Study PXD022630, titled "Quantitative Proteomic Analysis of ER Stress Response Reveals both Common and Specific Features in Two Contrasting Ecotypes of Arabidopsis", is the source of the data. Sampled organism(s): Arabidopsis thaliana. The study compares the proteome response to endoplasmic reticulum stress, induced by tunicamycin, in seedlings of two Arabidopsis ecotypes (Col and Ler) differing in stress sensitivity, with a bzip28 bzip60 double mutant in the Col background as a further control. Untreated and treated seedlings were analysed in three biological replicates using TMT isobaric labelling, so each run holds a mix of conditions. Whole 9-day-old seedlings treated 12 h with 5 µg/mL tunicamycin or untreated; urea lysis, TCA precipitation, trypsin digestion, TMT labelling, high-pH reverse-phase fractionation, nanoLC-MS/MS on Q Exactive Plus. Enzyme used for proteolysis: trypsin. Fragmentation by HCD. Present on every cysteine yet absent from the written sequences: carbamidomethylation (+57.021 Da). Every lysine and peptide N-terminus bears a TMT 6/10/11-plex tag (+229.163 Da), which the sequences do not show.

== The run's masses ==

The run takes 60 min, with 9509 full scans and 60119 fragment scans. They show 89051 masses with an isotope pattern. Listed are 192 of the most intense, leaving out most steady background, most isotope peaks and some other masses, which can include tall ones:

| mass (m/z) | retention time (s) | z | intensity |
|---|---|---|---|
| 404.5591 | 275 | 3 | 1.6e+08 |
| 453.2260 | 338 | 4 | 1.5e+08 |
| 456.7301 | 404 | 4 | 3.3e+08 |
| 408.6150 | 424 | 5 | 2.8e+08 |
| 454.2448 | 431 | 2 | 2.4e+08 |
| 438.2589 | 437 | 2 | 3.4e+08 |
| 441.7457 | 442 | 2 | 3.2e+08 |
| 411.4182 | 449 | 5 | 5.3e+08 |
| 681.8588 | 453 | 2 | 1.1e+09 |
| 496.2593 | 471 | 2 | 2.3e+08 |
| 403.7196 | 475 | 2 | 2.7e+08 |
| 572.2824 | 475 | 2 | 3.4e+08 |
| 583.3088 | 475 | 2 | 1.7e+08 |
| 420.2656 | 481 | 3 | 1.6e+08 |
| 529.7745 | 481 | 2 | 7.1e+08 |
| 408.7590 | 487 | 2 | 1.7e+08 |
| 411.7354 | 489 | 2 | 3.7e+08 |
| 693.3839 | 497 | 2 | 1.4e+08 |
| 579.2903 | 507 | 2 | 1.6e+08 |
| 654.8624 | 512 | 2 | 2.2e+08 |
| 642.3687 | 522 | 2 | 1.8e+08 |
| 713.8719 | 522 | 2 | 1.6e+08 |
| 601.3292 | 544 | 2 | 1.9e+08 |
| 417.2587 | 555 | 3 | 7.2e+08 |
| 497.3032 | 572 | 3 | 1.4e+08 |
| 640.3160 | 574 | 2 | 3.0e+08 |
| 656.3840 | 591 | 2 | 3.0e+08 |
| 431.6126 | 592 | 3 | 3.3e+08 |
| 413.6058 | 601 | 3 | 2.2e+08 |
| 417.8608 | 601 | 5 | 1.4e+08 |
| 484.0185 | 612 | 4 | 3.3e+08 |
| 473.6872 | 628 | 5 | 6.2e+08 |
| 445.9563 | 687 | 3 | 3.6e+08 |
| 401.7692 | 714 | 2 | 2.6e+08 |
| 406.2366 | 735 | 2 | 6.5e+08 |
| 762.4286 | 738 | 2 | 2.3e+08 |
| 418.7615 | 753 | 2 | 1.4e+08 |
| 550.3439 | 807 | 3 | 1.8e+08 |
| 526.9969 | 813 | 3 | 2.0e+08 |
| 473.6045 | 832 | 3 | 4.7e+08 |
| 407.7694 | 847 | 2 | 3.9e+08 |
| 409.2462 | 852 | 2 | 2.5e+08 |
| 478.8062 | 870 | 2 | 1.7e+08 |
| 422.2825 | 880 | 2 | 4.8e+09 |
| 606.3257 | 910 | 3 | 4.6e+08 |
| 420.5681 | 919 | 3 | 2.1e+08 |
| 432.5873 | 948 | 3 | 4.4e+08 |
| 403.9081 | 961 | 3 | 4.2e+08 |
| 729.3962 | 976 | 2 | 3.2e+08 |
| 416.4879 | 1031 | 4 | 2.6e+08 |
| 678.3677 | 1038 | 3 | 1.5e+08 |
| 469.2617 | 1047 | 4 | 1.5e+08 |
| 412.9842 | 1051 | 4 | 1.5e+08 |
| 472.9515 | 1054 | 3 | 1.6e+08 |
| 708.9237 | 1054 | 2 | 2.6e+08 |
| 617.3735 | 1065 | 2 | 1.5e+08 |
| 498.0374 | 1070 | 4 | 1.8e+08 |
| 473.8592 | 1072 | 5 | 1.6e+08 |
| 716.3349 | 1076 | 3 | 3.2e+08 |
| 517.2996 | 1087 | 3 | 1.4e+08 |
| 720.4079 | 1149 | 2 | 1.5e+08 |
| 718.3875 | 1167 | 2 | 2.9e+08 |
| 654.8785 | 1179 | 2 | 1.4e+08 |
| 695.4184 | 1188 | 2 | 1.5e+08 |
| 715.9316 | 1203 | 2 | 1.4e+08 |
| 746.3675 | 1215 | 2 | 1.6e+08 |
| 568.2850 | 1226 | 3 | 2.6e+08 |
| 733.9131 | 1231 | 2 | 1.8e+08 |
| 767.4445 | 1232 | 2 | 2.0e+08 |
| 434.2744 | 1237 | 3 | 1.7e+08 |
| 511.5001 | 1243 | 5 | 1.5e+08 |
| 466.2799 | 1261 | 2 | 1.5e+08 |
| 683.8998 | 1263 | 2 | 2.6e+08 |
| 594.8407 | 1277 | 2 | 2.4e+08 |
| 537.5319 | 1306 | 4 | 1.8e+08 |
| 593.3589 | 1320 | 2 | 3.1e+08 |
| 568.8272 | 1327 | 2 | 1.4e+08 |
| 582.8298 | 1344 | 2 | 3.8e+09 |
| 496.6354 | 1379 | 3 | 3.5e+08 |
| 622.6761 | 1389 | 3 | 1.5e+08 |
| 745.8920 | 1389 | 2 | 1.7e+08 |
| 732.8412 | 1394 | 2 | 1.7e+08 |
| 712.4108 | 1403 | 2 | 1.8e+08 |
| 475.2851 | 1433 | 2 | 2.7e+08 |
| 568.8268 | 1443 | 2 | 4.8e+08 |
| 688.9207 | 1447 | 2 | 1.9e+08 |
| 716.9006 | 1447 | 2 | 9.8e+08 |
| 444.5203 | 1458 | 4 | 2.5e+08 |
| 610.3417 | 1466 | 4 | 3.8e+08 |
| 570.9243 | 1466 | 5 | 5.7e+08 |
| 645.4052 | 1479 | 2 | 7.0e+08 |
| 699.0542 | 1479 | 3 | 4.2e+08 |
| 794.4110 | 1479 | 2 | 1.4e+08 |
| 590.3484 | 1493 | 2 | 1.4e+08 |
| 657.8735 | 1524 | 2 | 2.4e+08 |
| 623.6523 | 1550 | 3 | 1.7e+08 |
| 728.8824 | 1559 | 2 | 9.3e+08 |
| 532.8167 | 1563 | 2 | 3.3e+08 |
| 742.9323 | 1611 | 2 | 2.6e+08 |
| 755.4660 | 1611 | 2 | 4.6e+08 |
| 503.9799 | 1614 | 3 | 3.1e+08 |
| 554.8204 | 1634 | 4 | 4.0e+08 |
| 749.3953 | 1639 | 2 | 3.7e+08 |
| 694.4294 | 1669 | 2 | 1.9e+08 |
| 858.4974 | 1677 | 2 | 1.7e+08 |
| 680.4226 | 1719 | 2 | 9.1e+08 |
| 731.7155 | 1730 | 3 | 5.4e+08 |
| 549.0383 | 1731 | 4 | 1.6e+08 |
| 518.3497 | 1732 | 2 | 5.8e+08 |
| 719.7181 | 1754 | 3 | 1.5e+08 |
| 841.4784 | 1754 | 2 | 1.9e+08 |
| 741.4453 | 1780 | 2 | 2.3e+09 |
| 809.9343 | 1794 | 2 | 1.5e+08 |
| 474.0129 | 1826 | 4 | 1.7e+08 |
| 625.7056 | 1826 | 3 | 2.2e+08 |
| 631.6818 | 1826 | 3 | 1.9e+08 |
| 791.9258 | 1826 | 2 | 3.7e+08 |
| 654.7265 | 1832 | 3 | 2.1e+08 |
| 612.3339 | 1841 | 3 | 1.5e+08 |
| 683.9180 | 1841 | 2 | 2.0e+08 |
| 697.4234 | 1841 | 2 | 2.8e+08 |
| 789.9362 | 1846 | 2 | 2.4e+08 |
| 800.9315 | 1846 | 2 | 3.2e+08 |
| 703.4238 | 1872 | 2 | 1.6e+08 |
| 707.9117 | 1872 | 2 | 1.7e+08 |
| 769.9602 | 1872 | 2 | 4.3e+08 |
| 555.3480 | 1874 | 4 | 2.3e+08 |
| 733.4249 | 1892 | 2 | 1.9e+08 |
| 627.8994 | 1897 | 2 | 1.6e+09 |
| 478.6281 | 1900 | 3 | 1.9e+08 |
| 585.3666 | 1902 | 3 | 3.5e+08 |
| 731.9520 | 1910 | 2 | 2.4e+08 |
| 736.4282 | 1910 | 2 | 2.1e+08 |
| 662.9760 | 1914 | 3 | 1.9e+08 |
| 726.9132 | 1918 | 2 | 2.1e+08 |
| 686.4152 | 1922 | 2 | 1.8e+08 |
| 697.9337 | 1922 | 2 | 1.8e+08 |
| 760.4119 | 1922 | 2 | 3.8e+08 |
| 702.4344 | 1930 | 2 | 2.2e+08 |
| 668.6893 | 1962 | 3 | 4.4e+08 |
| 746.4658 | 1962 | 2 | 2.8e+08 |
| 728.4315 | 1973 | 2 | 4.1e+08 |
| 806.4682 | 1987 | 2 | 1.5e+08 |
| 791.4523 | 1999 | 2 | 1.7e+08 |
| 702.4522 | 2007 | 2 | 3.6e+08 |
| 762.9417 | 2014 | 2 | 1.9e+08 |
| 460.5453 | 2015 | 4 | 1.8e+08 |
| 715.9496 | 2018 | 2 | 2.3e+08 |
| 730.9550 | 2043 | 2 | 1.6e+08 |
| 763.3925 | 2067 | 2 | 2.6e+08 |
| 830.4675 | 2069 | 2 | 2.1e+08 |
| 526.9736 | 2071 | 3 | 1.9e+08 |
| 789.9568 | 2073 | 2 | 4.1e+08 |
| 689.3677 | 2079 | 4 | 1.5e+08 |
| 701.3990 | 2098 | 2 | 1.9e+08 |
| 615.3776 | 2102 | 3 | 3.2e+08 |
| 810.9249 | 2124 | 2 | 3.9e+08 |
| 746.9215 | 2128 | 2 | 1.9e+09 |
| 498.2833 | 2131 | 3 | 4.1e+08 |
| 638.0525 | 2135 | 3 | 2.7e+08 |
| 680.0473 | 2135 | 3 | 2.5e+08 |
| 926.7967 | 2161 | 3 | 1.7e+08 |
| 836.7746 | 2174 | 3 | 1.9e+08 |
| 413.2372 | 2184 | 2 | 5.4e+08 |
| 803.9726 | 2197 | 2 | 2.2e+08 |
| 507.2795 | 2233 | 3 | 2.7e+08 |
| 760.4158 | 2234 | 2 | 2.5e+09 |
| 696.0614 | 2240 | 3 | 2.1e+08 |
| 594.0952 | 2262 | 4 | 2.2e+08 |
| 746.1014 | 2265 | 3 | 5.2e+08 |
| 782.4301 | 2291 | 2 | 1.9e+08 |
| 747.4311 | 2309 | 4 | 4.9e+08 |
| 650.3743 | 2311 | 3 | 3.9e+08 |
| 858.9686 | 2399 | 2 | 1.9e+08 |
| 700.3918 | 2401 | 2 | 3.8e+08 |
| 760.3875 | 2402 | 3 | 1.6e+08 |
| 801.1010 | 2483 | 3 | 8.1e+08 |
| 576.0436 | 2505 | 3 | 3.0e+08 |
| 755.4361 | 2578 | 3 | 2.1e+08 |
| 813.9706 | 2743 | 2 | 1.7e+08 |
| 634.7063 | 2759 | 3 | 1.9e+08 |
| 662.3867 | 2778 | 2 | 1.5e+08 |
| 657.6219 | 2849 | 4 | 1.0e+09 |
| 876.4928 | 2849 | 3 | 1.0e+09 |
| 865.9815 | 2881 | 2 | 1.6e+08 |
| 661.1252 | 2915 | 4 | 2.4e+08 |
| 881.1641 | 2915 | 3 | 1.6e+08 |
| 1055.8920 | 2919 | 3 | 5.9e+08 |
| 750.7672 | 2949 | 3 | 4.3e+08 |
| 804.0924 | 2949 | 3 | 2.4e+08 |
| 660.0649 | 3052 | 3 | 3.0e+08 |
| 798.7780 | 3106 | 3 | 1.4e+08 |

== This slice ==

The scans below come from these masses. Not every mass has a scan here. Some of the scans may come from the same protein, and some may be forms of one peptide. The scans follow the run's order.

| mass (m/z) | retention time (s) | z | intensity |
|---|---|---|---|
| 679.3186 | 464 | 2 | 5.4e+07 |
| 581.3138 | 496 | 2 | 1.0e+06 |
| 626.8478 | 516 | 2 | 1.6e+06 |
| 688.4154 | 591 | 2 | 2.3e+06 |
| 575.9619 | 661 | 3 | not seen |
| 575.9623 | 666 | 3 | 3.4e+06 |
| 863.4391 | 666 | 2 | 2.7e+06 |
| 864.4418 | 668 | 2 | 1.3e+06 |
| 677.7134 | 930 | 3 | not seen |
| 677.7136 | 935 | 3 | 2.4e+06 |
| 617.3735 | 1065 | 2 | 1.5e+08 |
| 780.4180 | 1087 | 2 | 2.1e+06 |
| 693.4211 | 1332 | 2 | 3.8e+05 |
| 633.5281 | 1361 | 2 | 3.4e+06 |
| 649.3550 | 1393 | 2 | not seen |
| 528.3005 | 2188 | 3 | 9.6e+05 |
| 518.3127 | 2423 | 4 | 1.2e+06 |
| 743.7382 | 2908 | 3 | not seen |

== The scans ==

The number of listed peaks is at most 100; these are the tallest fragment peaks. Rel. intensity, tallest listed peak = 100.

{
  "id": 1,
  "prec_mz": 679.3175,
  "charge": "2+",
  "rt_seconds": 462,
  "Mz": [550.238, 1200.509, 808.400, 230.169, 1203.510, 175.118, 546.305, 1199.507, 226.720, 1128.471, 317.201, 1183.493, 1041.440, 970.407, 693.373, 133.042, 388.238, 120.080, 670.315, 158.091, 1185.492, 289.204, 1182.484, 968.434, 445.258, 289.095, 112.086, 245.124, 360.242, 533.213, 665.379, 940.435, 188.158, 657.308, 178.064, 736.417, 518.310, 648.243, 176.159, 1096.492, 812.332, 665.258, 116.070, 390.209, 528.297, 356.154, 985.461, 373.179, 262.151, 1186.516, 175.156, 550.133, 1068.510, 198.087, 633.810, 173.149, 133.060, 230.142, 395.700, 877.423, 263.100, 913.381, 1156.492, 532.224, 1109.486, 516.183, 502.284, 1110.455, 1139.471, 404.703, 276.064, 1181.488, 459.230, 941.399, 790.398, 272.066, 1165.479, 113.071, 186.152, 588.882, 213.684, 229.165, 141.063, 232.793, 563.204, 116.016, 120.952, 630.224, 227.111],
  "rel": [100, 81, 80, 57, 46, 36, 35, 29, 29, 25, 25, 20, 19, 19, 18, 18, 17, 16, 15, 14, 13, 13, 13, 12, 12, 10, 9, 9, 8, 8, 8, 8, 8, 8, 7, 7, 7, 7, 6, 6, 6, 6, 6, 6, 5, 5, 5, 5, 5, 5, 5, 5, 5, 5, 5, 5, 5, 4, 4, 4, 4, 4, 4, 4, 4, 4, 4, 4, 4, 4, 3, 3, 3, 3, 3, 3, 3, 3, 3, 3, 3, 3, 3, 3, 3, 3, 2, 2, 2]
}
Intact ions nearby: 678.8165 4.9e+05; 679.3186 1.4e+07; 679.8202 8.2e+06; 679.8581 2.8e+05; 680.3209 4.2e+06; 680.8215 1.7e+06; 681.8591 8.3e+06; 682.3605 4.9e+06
Peptide: SAGTFDCQSR (0.99)
Source protein: L-ascorbate peroxidase 1, cytosolic (APX1, Q05431)
Peak annotations: Imm-R-NH3 112.086, Imm-F 120.080, Imm-C(cam) 133.042, y1-NH3 158.091, y1 175.118, whole tag 230.169, y2-NH3 245.124, y2 262.151, internal FD 263.100, internal DC 276.064, internal CQ 289.095, a1 289.204, b1 317.201, a2 360.242, y3-NH3 373.179, b2 388.238, y3 390.209, b3 445.258, a4 518.310, b4-H2O 528.297, y4-H2O 532.224, y4-NH3 533.213, b4 546.305, y4 550.238, y5-NH3 648.243, y5 665.258, a5 665.379, precursor-H2O²⁺ 670.315, b5 693.373, b6-H2O 790.398, b6 808.400, y6 812.332, y7 913.381, a7 940.435, b7 968.434, y8 970.407, y9 1041.440, b8 1096.492

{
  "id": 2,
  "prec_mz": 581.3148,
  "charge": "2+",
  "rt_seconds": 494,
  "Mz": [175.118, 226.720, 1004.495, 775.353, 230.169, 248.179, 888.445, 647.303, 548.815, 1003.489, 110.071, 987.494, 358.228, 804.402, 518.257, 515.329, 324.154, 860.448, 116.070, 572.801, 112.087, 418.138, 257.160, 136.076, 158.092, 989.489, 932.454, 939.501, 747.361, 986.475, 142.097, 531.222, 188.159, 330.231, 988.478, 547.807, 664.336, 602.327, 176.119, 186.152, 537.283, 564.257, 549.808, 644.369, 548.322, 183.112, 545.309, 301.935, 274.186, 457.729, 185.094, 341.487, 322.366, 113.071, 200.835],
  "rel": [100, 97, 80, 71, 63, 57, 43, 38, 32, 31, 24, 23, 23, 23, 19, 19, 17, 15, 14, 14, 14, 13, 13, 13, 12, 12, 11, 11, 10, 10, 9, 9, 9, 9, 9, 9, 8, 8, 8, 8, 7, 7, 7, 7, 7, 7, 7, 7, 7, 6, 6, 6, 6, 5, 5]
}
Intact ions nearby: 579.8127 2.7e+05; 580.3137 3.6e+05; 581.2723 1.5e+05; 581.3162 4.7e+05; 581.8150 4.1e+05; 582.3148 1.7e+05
Peptide: QCEQLVR (0.99)
Source protein: hypothetical protein (AT9943_LOCUS5793, A0A7G2E5H3)
Peak annotations: Imm-R-NH3 112.087, y1-NH3 158.092, y1 175.118, y1+i 176.119, whole tag 230.169, y2-NH3 257.160, y2 274.186, a1 330.231, b1 358.228, internal CEQ 418.138, y4 515.329, b2 518.257, internal CEQL 531.222, precursor-NH3²⁺ 572.801, y5 644.369, b3 647.303, a4 747.361, b4 775.353, y6 804.402, a5 860.448, b5 888.445

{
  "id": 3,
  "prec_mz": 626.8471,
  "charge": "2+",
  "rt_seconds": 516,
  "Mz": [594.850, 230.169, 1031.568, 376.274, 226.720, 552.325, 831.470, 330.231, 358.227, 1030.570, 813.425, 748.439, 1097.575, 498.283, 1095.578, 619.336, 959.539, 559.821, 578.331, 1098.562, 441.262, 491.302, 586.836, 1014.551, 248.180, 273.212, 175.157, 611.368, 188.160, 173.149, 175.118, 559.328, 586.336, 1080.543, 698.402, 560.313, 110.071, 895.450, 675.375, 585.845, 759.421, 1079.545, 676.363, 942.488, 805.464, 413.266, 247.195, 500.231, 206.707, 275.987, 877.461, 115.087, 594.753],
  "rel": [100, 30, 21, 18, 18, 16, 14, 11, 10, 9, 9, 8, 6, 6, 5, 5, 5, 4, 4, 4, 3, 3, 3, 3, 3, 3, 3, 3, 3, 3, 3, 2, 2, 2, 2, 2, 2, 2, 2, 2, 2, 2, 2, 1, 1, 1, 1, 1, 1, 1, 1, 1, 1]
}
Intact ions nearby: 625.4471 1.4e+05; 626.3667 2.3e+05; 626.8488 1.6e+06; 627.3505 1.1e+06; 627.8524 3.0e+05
Peptide: QM[+15.9949]GLSDK (0.99)
Source protein: L-ascorbate peroxidase 1, cytosolic (APX1, Q05431)
Peak annotations: whole tag 230.169, a1 330.231, b1 358.227, y1 376.274, b2-CH4SO 441.262, y2 491.302, b3-CH4SO 498.283, y3-H2O 560.313, y3 578.331, precursor-CH4SO²⁺ 594.850, b4-CH4SO 611.368, b4 675.375, b5-CH4SO 698.402, y5 748.439, b6-CH4SO 813.425, y6-CH4SO 831.470

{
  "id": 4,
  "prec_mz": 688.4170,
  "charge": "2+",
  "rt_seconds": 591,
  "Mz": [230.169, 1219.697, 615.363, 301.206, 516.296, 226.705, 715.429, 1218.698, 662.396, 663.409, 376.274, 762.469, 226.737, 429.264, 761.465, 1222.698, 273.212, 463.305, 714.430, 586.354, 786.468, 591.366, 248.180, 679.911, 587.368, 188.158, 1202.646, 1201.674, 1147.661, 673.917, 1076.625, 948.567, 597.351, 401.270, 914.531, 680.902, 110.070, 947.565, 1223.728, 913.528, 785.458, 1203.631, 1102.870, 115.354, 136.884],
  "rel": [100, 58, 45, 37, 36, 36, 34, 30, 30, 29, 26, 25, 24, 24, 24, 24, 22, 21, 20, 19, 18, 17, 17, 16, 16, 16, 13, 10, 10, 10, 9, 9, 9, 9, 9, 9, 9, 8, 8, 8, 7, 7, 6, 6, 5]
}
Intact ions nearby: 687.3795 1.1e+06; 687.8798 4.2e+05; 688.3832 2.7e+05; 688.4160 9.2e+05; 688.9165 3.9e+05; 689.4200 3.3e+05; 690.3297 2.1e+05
Peptide: AQSVVAQSK (0.99)
Source protein: Protein LOW PSII ACCUMULATION 1, chloroplastic (LPA1, Q9SRY4)
Peak annotations: whole tag 230.169, a1 273.212, b1 301.206, y1 376.274, a2 401.270, b2 429.264, y2 463.305, b3 516.296, a4 587.368, y3 591.366, b4-H2O 597.351, b4 615.363, y4 662.396, b5 714.430, y5 761.465, b7 913.528, b7+i 914.531, y7 947.565, y7+i 948.567

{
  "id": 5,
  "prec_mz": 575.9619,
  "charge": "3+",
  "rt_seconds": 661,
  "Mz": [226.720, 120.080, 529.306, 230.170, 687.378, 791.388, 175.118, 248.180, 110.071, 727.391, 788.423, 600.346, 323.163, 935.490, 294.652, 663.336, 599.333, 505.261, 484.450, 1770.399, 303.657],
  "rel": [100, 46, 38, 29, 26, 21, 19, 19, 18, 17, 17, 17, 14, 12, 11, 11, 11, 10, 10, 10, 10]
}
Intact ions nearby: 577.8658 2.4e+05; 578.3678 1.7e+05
Peptide: M[+15.9949]QTGQFTSAPSAVR (0.99)
Source protein: S-adenosylmethionine carrier 1, chloroplastic/mitochondrial (SAMC1, Q94AG6)
Peak annotations: Imm-F 120.080, y1 175.118, whole tag 230.170, b2 505.261, y5 529.306, b4-CH4SO 599.333, y6 600.346, b4 663.336, y7 687.378, b5-CH4SO 727.391, y8 788.423, b5 791.388, y9 935.490

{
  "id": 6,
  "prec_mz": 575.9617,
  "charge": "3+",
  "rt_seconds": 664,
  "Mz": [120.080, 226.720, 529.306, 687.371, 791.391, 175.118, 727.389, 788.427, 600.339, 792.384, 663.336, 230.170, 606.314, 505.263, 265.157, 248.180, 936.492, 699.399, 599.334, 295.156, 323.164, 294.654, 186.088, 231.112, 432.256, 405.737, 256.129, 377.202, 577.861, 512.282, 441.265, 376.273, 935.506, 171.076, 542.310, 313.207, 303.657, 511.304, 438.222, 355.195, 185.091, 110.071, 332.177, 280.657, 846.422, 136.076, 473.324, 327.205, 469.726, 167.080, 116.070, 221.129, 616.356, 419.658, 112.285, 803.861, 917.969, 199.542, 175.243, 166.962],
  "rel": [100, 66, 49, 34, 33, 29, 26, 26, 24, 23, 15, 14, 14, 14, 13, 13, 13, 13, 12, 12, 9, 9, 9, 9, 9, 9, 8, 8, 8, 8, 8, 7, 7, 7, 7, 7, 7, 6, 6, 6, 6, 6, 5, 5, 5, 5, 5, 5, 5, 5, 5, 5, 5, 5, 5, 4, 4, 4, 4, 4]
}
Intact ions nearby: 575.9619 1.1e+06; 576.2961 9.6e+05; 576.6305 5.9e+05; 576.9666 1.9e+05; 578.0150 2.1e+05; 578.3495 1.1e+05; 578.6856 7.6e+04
The same precursor as scan 5 and at about the same time. Shared peaks include scan 5's b4, b5, y1, y5, y6, y7, y8 and y9.
Peptide: M[+15.9949]QTGQFTSAPSAVR (0.99)
Source protein: S-adenosylmethionine carrier 1, chloroplastic/mitochondrial (SAMC1, Q94AG6)
Peak annotations: Imm-F 120.080, internal PS-H2O 167.080, y1 175.118, internal PS 185.091, internal GQ 186.088, whole tag 230.170, internal SAP 256.129, y5²⁺ 265.157, internal PSAV 355.195, b1 377.202, y4 432.256, b2-CH4SO 441.265, b2 505.263, y5-H2O 511.304, y5-NH3 512.282, y5 529.306, b3-CH4SO 542.310, b4-CH4SO 599.334, y6 600.339, b3 606.314, b4 663.336, y7 687.371, b5-CH4SO 727.389, y8 788.427, b5 791.391, b5+i 792.384, y9 935.506

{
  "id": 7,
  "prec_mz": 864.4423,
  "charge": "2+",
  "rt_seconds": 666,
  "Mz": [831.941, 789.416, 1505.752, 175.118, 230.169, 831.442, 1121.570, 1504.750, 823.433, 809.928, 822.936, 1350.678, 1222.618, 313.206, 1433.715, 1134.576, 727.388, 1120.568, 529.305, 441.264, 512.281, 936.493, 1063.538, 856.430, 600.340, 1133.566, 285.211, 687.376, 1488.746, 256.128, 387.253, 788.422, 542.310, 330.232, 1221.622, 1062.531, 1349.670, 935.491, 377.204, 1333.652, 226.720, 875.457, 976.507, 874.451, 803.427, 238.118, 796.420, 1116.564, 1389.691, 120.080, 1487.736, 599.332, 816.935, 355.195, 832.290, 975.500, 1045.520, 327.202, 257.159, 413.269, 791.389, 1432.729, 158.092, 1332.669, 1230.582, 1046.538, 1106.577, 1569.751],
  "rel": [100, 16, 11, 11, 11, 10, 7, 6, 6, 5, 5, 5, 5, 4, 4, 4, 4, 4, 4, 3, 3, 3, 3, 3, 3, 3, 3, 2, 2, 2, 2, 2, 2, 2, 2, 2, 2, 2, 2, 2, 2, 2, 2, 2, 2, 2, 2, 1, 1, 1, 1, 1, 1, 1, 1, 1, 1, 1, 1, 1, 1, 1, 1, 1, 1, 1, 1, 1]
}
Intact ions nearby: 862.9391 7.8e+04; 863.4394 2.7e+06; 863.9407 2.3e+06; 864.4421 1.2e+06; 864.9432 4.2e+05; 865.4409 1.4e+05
Peptide: M[+15.9949]QTGQFTSAPSAVR at M+2 (0.99)
Source protein: S-adenosylmethionine carrier 1, chloroplastic/mitochondrial (SAMC1, Q94AG6)
Peak annotations: Imm-F 120.080, y1-NH3 158.092, y1 175.118, whole tag 230.169, y2-NH3 257.159, b1 377.204, b2-CH4SO 441.264, y5-NH3 512.281, y5 529.305, b3-CH4SO 542.310, b4-CH4SO 599.332, y6 600.340, y7 687.376, b5-CH4SO 727.388, y8 788.422, y8+i 789.416, b5 791.389, precursor-CH4SO²⁺ 831.442, precursor-CH4SO²⁺+i 831.941, b6-CH4SO 874.451, b6-CH4SO+i 875.457, y9 935.491, y9+i 936.493, b7-CH4SO 975.500, b7-CH4SO+i 976.507, b8-CH4SO 1062.531, y10 1063.538, y11 1120.568, y11+i 1121.570, b9-CH4SO 1133.566, b9-CH4SO+i 1134.576, y12 1221.622, y12+i 1222.618, y13 1349.670, y13+i 1350.678

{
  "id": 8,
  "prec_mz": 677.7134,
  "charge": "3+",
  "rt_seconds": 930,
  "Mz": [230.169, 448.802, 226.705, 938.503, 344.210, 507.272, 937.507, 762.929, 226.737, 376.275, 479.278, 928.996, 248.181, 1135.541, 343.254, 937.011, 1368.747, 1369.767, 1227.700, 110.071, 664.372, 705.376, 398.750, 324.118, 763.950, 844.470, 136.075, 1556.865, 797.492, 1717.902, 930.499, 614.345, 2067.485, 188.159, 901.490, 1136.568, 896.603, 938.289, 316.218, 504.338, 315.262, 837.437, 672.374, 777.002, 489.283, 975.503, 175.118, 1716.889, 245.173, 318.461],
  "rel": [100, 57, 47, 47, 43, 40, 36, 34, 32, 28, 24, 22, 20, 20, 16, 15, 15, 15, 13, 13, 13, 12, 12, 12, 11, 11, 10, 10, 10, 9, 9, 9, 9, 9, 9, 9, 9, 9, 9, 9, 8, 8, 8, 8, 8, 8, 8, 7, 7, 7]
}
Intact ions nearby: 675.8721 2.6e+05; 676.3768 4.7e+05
Peptide: NYPTVSEDYKK (0.99)
Source protein: L-ascorbate peroxidase 1, cytosolic (APX1, Q05431)
Peak annotations: Imm-Y 136.075, whole tag 230.169, a1 316.218, b1 344.210, y1 376.275, y3²⁺ 448.802, a2 479.278, b2 507.272, y6²⁺ 614.345, b4 705.376, y9²⁺ 762.929, y10²⁺ 844.470, y3 896.603, b8 1135.541, y6 1227.700

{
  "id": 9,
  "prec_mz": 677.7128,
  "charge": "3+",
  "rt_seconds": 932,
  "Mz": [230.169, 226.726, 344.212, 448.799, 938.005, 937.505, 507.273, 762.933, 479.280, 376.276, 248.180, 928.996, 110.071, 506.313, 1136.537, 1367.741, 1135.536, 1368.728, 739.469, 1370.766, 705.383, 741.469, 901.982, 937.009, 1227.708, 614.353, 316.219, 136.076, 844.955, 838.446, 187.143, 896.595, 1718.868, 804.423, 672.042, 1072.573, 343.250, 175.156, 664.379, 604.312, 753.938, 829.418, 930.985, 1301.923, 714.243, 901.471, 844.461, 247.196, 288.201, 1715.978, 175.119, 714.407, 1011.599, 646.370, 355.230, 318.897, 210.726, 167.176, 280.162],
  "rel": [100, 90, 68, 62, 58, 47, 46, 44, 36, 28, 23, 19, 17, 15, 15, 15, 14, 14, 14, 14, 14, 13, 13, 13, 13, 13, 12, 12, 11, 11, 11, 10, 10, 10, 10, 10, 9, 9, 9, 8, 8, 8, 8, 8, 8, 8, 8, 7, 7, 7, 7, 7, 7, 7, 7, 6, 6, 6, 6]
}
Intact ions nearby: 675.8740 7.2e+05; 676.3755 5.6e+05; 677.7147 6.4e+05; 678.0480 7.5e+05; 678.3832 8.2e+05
The same precursor as scan 8 and at about the same time. Recurring here: that scan's b8, y1, y3, y3²⁺, y6, y6²⁺, y9²⁺ and y10²⁺.
Peptide: NYPTVSEDYKK (0.99)
Source protein: L-ascorbate peroxidase 1, cytosolic (APX1, Q05431)
Peak annotations: Imm-Y 136.076, whole tag 230.169, a1 316.219, b1 344.212, y1 376.276, y3²⁺ 448.799, a2 479.280, y4²⁺ 506.313, b2 507.273, b3 604.312, y6²⁺ 614.353, precursor-NH3³⁺ 672.042, b4 705.383, y8²⁺ 714.407, y9-H2O²⁺ 753.938, y9²⁺ 762.933, b5 804.423, y10²⁺ 844.461, y10²⁺+i 844.955, y3 896.595, y4 1011.599, b8 1135.536, b8+i 1136.537, y6 1227.708

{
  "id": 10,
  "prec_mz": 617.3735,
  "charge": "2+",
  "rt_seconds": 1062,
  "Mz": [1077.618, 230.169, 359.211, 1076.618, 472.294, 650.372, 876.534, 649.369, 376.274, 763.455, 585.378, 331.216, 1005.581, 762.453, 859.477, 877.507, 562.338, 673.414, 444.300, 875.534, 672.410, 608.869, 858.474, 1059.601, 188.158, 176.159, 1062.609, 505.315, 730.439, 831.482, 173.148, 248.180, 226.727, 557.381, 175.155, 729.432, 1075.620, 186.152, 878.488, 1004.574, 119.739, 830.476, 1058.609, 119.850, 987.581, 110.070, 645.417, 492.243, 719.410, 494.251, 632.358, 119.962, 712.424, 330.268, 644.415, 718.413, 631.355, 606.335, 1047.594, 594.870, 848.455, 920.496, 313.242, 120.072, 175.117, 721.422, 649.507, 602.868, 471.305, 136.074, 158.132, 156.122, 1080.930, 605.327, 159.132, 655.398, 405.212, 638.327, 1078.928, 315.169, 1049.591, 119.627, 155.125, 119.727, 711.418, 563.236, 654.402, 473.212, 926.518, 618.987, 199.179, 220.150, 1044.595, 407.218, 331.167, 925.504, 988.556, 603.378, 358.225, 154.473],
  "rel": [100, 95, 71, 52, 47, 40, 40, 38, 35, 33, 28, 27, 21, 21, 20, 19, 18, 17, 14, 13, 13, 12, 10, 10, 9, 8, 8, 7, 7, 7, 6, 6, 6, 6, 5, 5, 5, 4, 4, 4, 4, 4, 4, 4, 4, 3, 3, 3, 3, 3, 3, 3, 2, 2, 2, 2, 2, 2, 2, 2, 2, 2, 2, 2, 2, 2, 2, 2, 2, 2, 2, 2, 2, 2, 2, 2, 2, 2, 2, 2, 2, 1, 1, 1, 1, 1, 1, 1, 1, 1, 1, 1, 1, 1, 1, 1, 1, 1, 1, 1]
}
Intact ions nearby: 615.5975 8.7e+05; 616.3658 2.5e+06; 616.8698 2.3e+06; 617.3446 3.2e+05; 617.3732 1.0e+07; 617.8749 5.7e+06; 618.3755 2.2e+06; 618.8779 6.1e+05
Peptide: ELLSGEK (0.90)
Source protein: L-ascorbate peroxidase 1, cytosolic (APX1, Q05431) (or a close relative)
Peak annotations: whole tag 230.169, a1 331.216, b1 359.211, y1 376.274, a2 444.300, b2 472.294, y2 505.315, a3 557.381, y3 562.338, b3 585.378, y4-H2O 631.355, a4 644.415, y4 649.369, b4-H2O 654.402, b4 672.410, b5-H2O 711.418, b5 729.432, y5 762.453, a6 830.476, b6 858.474, y6 875.534

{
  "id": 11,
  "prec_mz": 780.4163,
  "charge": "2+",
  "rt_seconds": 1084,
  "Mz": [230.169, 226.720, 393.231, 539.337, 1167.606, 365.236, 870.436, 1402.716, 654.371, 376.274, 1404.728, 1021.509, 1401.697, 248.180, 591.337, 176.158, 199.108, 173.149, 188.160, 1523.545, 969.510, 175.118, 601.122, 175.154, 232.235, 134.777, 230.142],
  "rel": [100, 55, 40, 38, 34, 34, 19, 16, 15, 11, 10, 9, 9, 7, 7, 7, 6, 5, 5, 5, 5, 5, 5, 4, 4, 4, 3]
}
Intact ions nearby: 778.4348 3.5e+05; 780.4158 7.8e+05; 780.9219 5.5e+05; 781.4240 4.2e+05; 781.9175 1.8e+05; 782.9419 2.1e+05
Peptide: YPTVSEDYK (0.99)
Source protein: L-ascorbate peroxidase 1, cytosolic (APX1, Q05431)
Peak annotations: internal PT 199.108, whole tag 230.169, a1 365.236, y1 376.274, b1 393.231, y2 539.337, b3 591.337, y3 654.371, y5 870.436, y6 969.510, b7 1021.509, y8 1167.606

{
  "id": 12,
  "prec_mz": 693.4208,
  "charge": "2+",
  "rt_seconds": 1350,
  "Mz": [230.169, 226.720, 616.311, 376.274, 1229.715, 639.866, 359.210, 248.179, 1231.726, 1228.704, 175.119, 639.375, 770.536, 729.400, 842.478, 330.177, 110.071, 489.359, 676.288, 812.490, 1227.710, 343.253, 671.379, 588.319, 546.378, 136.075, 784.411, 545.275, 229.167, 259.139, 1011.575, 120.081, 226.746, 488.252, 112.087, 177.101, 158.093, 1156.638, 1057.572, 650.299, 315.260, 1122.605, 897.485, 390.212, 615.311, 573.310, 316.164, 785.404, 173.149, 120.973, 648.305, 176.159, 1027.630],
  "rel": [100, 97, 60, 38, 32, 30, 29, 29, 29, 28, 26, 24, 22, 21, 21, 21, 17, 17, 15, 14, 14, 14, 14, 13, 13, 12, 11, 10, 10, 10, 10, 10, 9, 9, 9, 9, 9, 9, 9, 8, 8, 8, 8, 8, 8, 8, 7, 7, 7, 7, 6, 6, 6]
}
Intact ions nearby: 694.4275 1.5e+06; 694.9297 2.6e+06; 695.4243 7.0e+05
Peptide: EEGAPALLK (0.99)
Source protein: S-adenosylmethionine carrier 1, chloroplastic/mitochondrial (SAMC1, Q94AG6)
Peak annotations: whole tag 230.169, b1 359.210, y1 376.274, b2 488.252, y2 489.359, b3 545.275, a4 588.319, b4 616.311, y5 770.536, b7 897.485, y8 1027.630

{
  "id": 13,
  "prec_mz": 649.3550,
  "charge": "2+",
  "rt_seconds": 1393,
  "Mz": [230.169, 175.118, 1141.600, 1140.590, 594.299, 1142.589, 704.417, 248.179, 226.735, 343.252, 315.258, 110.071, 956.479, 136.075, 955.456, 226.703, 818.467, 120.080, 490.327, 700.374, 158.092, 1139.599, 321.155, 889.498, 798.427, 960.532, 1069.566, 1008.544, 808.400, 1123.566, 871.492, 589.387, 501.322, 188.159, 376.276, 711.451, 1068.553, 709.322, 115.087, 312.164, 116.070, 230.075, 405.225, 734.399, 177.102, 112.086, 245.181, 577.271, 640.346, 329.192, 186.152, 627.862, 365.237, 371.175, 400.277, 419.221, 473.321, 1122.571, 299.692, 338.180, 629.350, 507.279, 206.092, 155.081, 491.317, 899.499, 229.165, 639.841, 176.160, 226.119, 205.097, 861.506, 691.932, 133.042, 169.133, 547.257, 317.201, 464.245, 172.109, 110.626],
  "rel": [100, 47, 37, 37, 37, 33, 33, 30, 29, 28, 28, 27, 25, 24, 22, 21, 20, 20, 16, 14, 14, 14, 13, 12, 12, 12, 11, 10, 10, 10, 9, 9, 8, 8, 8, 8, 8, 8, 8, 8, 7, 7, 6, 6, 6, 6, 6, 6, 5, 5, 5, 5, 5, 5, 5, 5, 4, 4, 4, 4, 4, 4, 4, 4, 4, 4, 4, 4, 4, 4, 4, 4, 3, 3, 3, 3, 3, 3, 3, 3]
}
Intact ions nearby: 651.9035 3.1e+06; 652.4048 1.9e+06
Peptide: IFVDNAAYR (0.99)
Source protein: hypothetical protein (AT9943_LOCUS16537, A0A7G2F0J1)
Peak annotations: Imm-R-NH3 112.086, Imm-F 120.080, Imm-Y 136.075, y1-NH3 158.092, y1 175.118, whole tag 230.169, a1 315.258, y2-NH3 321.155, y2 338.180, b1 343.252, b2 490.327, y5-NH3 577.271, b3 589.387, y5 594.299, precursor-H2O²⁺ 640.346, b4 704.417, y6 709.322, y7 808.400, b5 818.467, a6 861.506, b6-H2O 871.492, b6 889.498, y8 955.456, b7 960.532

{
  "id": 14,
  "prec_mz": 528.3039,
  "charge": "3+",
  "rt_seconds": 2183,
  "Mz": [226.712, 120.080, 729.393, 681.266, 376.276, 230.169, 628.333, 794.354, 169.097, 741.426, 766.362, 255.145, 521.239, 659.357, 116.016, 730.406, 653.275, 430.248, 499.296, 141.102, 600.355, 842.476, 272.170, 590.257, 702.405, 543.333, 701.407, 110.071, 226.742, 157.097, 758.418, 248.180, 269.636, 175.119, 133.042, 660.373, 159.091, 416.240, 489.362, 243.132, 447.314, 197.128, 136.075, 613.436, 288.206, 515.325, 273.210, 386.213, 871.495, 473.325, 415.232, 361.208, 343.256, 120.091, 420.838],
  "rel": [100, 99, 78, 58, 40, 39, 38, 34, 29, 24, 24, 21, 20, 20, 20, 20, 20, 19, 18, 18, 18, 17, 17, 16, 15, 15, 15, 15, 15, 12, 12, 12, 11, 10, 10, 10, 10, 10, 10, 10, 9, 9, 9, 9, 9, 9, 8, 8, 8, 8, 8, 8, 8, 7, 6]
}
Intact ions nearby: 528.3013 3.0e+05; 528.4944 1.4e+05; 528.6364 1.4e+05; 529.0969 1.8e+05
Peptide: EAIGEILELNPR (0.99)
Source protein: Transcription or splicing factor-like protein (Q9LHC3)
Peak annotations: y1 175.119, whole tag 230.169, y2-NH3 255.145, y2 272.170, y3 386.213, b2 430.248, y4 499.296, b3 543.333, b4 600.355, y5 628.333, a5 701.407, b5 729.393, b5+i 730.406, y6 741.426, b6 842.476

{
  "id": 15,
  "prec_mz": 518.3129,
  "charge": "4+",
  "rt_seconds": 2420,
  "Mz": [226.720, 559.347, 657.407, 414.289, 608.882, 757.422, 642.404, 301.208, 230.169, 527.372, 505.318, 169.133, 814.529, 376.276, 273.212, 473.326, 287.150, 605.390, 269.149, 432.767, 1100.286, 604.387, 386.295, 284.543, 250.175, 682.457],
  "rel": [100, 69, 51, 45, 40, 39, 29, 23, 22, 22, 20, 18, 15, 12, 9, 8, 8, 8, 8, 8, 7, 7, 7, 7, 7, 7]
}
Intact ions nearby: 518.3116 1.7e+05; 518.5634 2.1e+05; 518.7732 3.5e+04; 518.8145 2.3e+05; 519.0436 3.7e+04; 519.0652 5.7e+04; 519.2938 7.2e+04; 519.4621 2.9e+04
Peptide: ALLDDPVFRPLVEK (0.99)
Source protein: L-ascorbate peroxidase 1, cytosolic (APX1, Q05431)
Peak annotations: whole tag 230.169, a1 273.212, b1 301.208, y1 376.276, a2 386.295, b2 414.289, y2 505.318, b3 527.372, y7²⁺ 559.347, y3 604.387, y8²⁺ 608.882, b4 642.404, y9²⁺ 657.407, b5 757.422, y5 814.529

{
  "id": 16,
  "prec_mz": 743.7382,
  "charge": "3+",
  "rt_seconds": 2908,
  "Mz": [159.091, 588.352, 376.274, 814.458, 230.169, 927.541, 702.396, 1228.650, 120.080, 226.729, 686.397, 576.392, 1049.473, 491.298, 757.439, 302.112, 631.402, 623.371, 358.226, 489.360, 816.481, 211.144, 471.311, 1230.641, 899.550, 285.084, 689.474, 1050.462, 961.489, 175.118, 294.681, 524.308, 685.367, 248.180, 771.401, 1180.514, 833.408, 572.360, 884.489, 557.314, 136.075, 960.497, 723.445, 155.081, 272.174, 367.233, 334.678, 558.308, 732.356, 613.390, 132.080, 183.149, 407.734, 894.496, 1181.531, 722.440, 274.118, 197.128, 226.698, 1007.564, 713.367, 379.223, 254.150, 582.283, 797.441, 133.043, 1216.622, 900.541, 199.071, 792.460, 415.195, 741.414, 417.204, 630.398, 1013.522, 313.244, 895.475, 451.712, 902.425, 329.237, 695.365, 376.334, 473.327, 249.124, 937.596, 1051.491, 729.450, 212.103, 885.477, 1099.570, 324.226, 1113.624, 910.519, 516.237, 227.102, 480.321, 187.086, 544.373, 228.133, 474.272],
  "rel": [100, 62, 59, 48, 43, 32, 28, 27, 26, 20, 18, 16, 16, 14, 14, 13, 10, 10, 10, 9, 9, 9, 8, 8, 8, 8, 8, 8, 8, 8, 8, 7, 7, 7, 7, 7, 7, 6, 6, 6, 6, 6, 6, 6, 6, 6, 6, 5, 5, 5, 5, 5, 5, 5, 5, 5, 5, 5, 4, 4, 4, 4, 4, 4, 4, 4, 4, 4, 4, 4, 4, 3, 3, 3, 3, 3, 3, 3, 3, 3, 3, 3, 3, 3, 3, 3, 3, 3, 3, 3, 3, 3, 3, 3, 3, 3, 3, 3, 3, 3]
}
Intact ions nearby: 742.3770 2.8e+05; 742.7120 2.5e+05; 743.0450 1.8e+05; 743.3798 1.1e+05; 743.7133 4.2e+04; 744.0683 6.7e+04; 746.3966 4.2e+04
Peptide: QITNAGLWDWLNPDK (0.99)
Source protein: hypothetical protein (AT9943_LOCUS16537, A0A7G2F0J1)
Peak annotations: Imm-W 159.091, internal NP 212.103, internal LN 228.133, whole tag 230.169, internal WD-CO 274.118, y3²⁺ 294.681, internal WD 302.112, b1 358.226, y1 376.274, internal LWD 415.195, b2 471.311, y2-NH3 474.272, y2 491.298, b3 572.360, y3 588.352, y4-NH3 685.367, b4 686.397, y4 702.396, a5 729.450, b5 757.439, b6-NH3 797.441, b6 814.458, a7 899.550, a7+i 900.541, b7-NH3 910.519, b7 927.541, y7-NH3 1099.570, b8 1113.624, b9 1228.650

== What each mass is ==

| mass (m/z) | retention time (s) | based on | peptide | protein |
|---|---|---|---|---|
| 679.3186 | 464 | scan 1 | SAGTFDCQSR | APX1 |
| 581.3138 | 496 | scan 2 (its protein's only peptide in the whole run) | QCEQLVR | hypothetical protein (A0A7G2E5H3) (rests on one peptide) |
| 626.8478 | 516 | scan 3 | QM[+15.9949]GLSDK | APX1 |
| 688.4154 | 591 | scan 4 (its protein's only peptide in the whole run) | AQSVVAQSK | LPA1 (rests on one peptide) |
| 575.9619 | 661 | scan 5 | M[+15.9949]QTGQFTSAPSAVR | SAMC1 |
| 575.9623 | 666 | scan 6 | M[+15.9949]QTGQFTSAPSAVR | SAMC1 |
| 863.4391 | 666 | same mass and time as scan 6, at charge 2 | M[+15.9949]QTGQFTSAPSAVR | SAMC1 |
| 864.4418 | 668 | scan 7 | M[+15.9949]QTGQFTSAPSAVR at M+2 | SAMC1 |
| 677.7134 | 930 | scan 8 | NYPTVSEDYKK | APX1 |
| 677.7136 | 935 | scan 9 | NYPTVSEDYKK | APX1 |
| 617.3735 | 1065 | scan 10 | ELLSGEK | APX1 (or a close relative) |
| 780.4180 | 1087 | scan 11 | YPTVSEDYK | APX1 |
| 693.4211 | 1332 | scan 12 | EEGAPALLK | SAMC1 |
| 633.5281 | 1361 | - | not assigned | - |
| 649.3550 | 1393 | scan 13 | IFVDNAAYR | hypothetical protein (A0A7G2F0J1) |
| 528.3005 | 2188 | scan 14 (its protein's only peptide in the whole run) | EAIGEILELNPR | Transcription or splicing factor-like protein (Q9LHC3) (rests on one peptide) |
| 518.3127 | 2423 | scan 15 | ALLDDPVFRPLVEK | APX1 |
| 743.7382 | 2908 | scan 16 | QITNAGLWDWLNPDK | hypothetical protein (A0A7G2F0J1) |

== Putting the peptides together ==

- Scans 1, 3, 8, 9, 10, 11 and 15: 6 peptides of L-ascorbate peroxidase 1, cytosolic (APX1, Q05431). These scans cover residues 4-14, 43-52, 148-154, 193-199 and 210-223 of its 250 residues. 1 of the peptides could also come from a close relative.
- Scans 5, 6, 7 and 12: 2 peptides of S-adenosylmethionine carrier 1, chloroplastic/mitochondrial (SAMC1, Q94AG6). These scans cover residues 163-176 and 276-284 of its 325 residues.
- Scans 13 and 16: 2 peptides of hypothetical protein (AT9943_LOCUS16537, A0A7G2F0J1). These scans cover residues 256-264 and 433-447 of its 625 residues.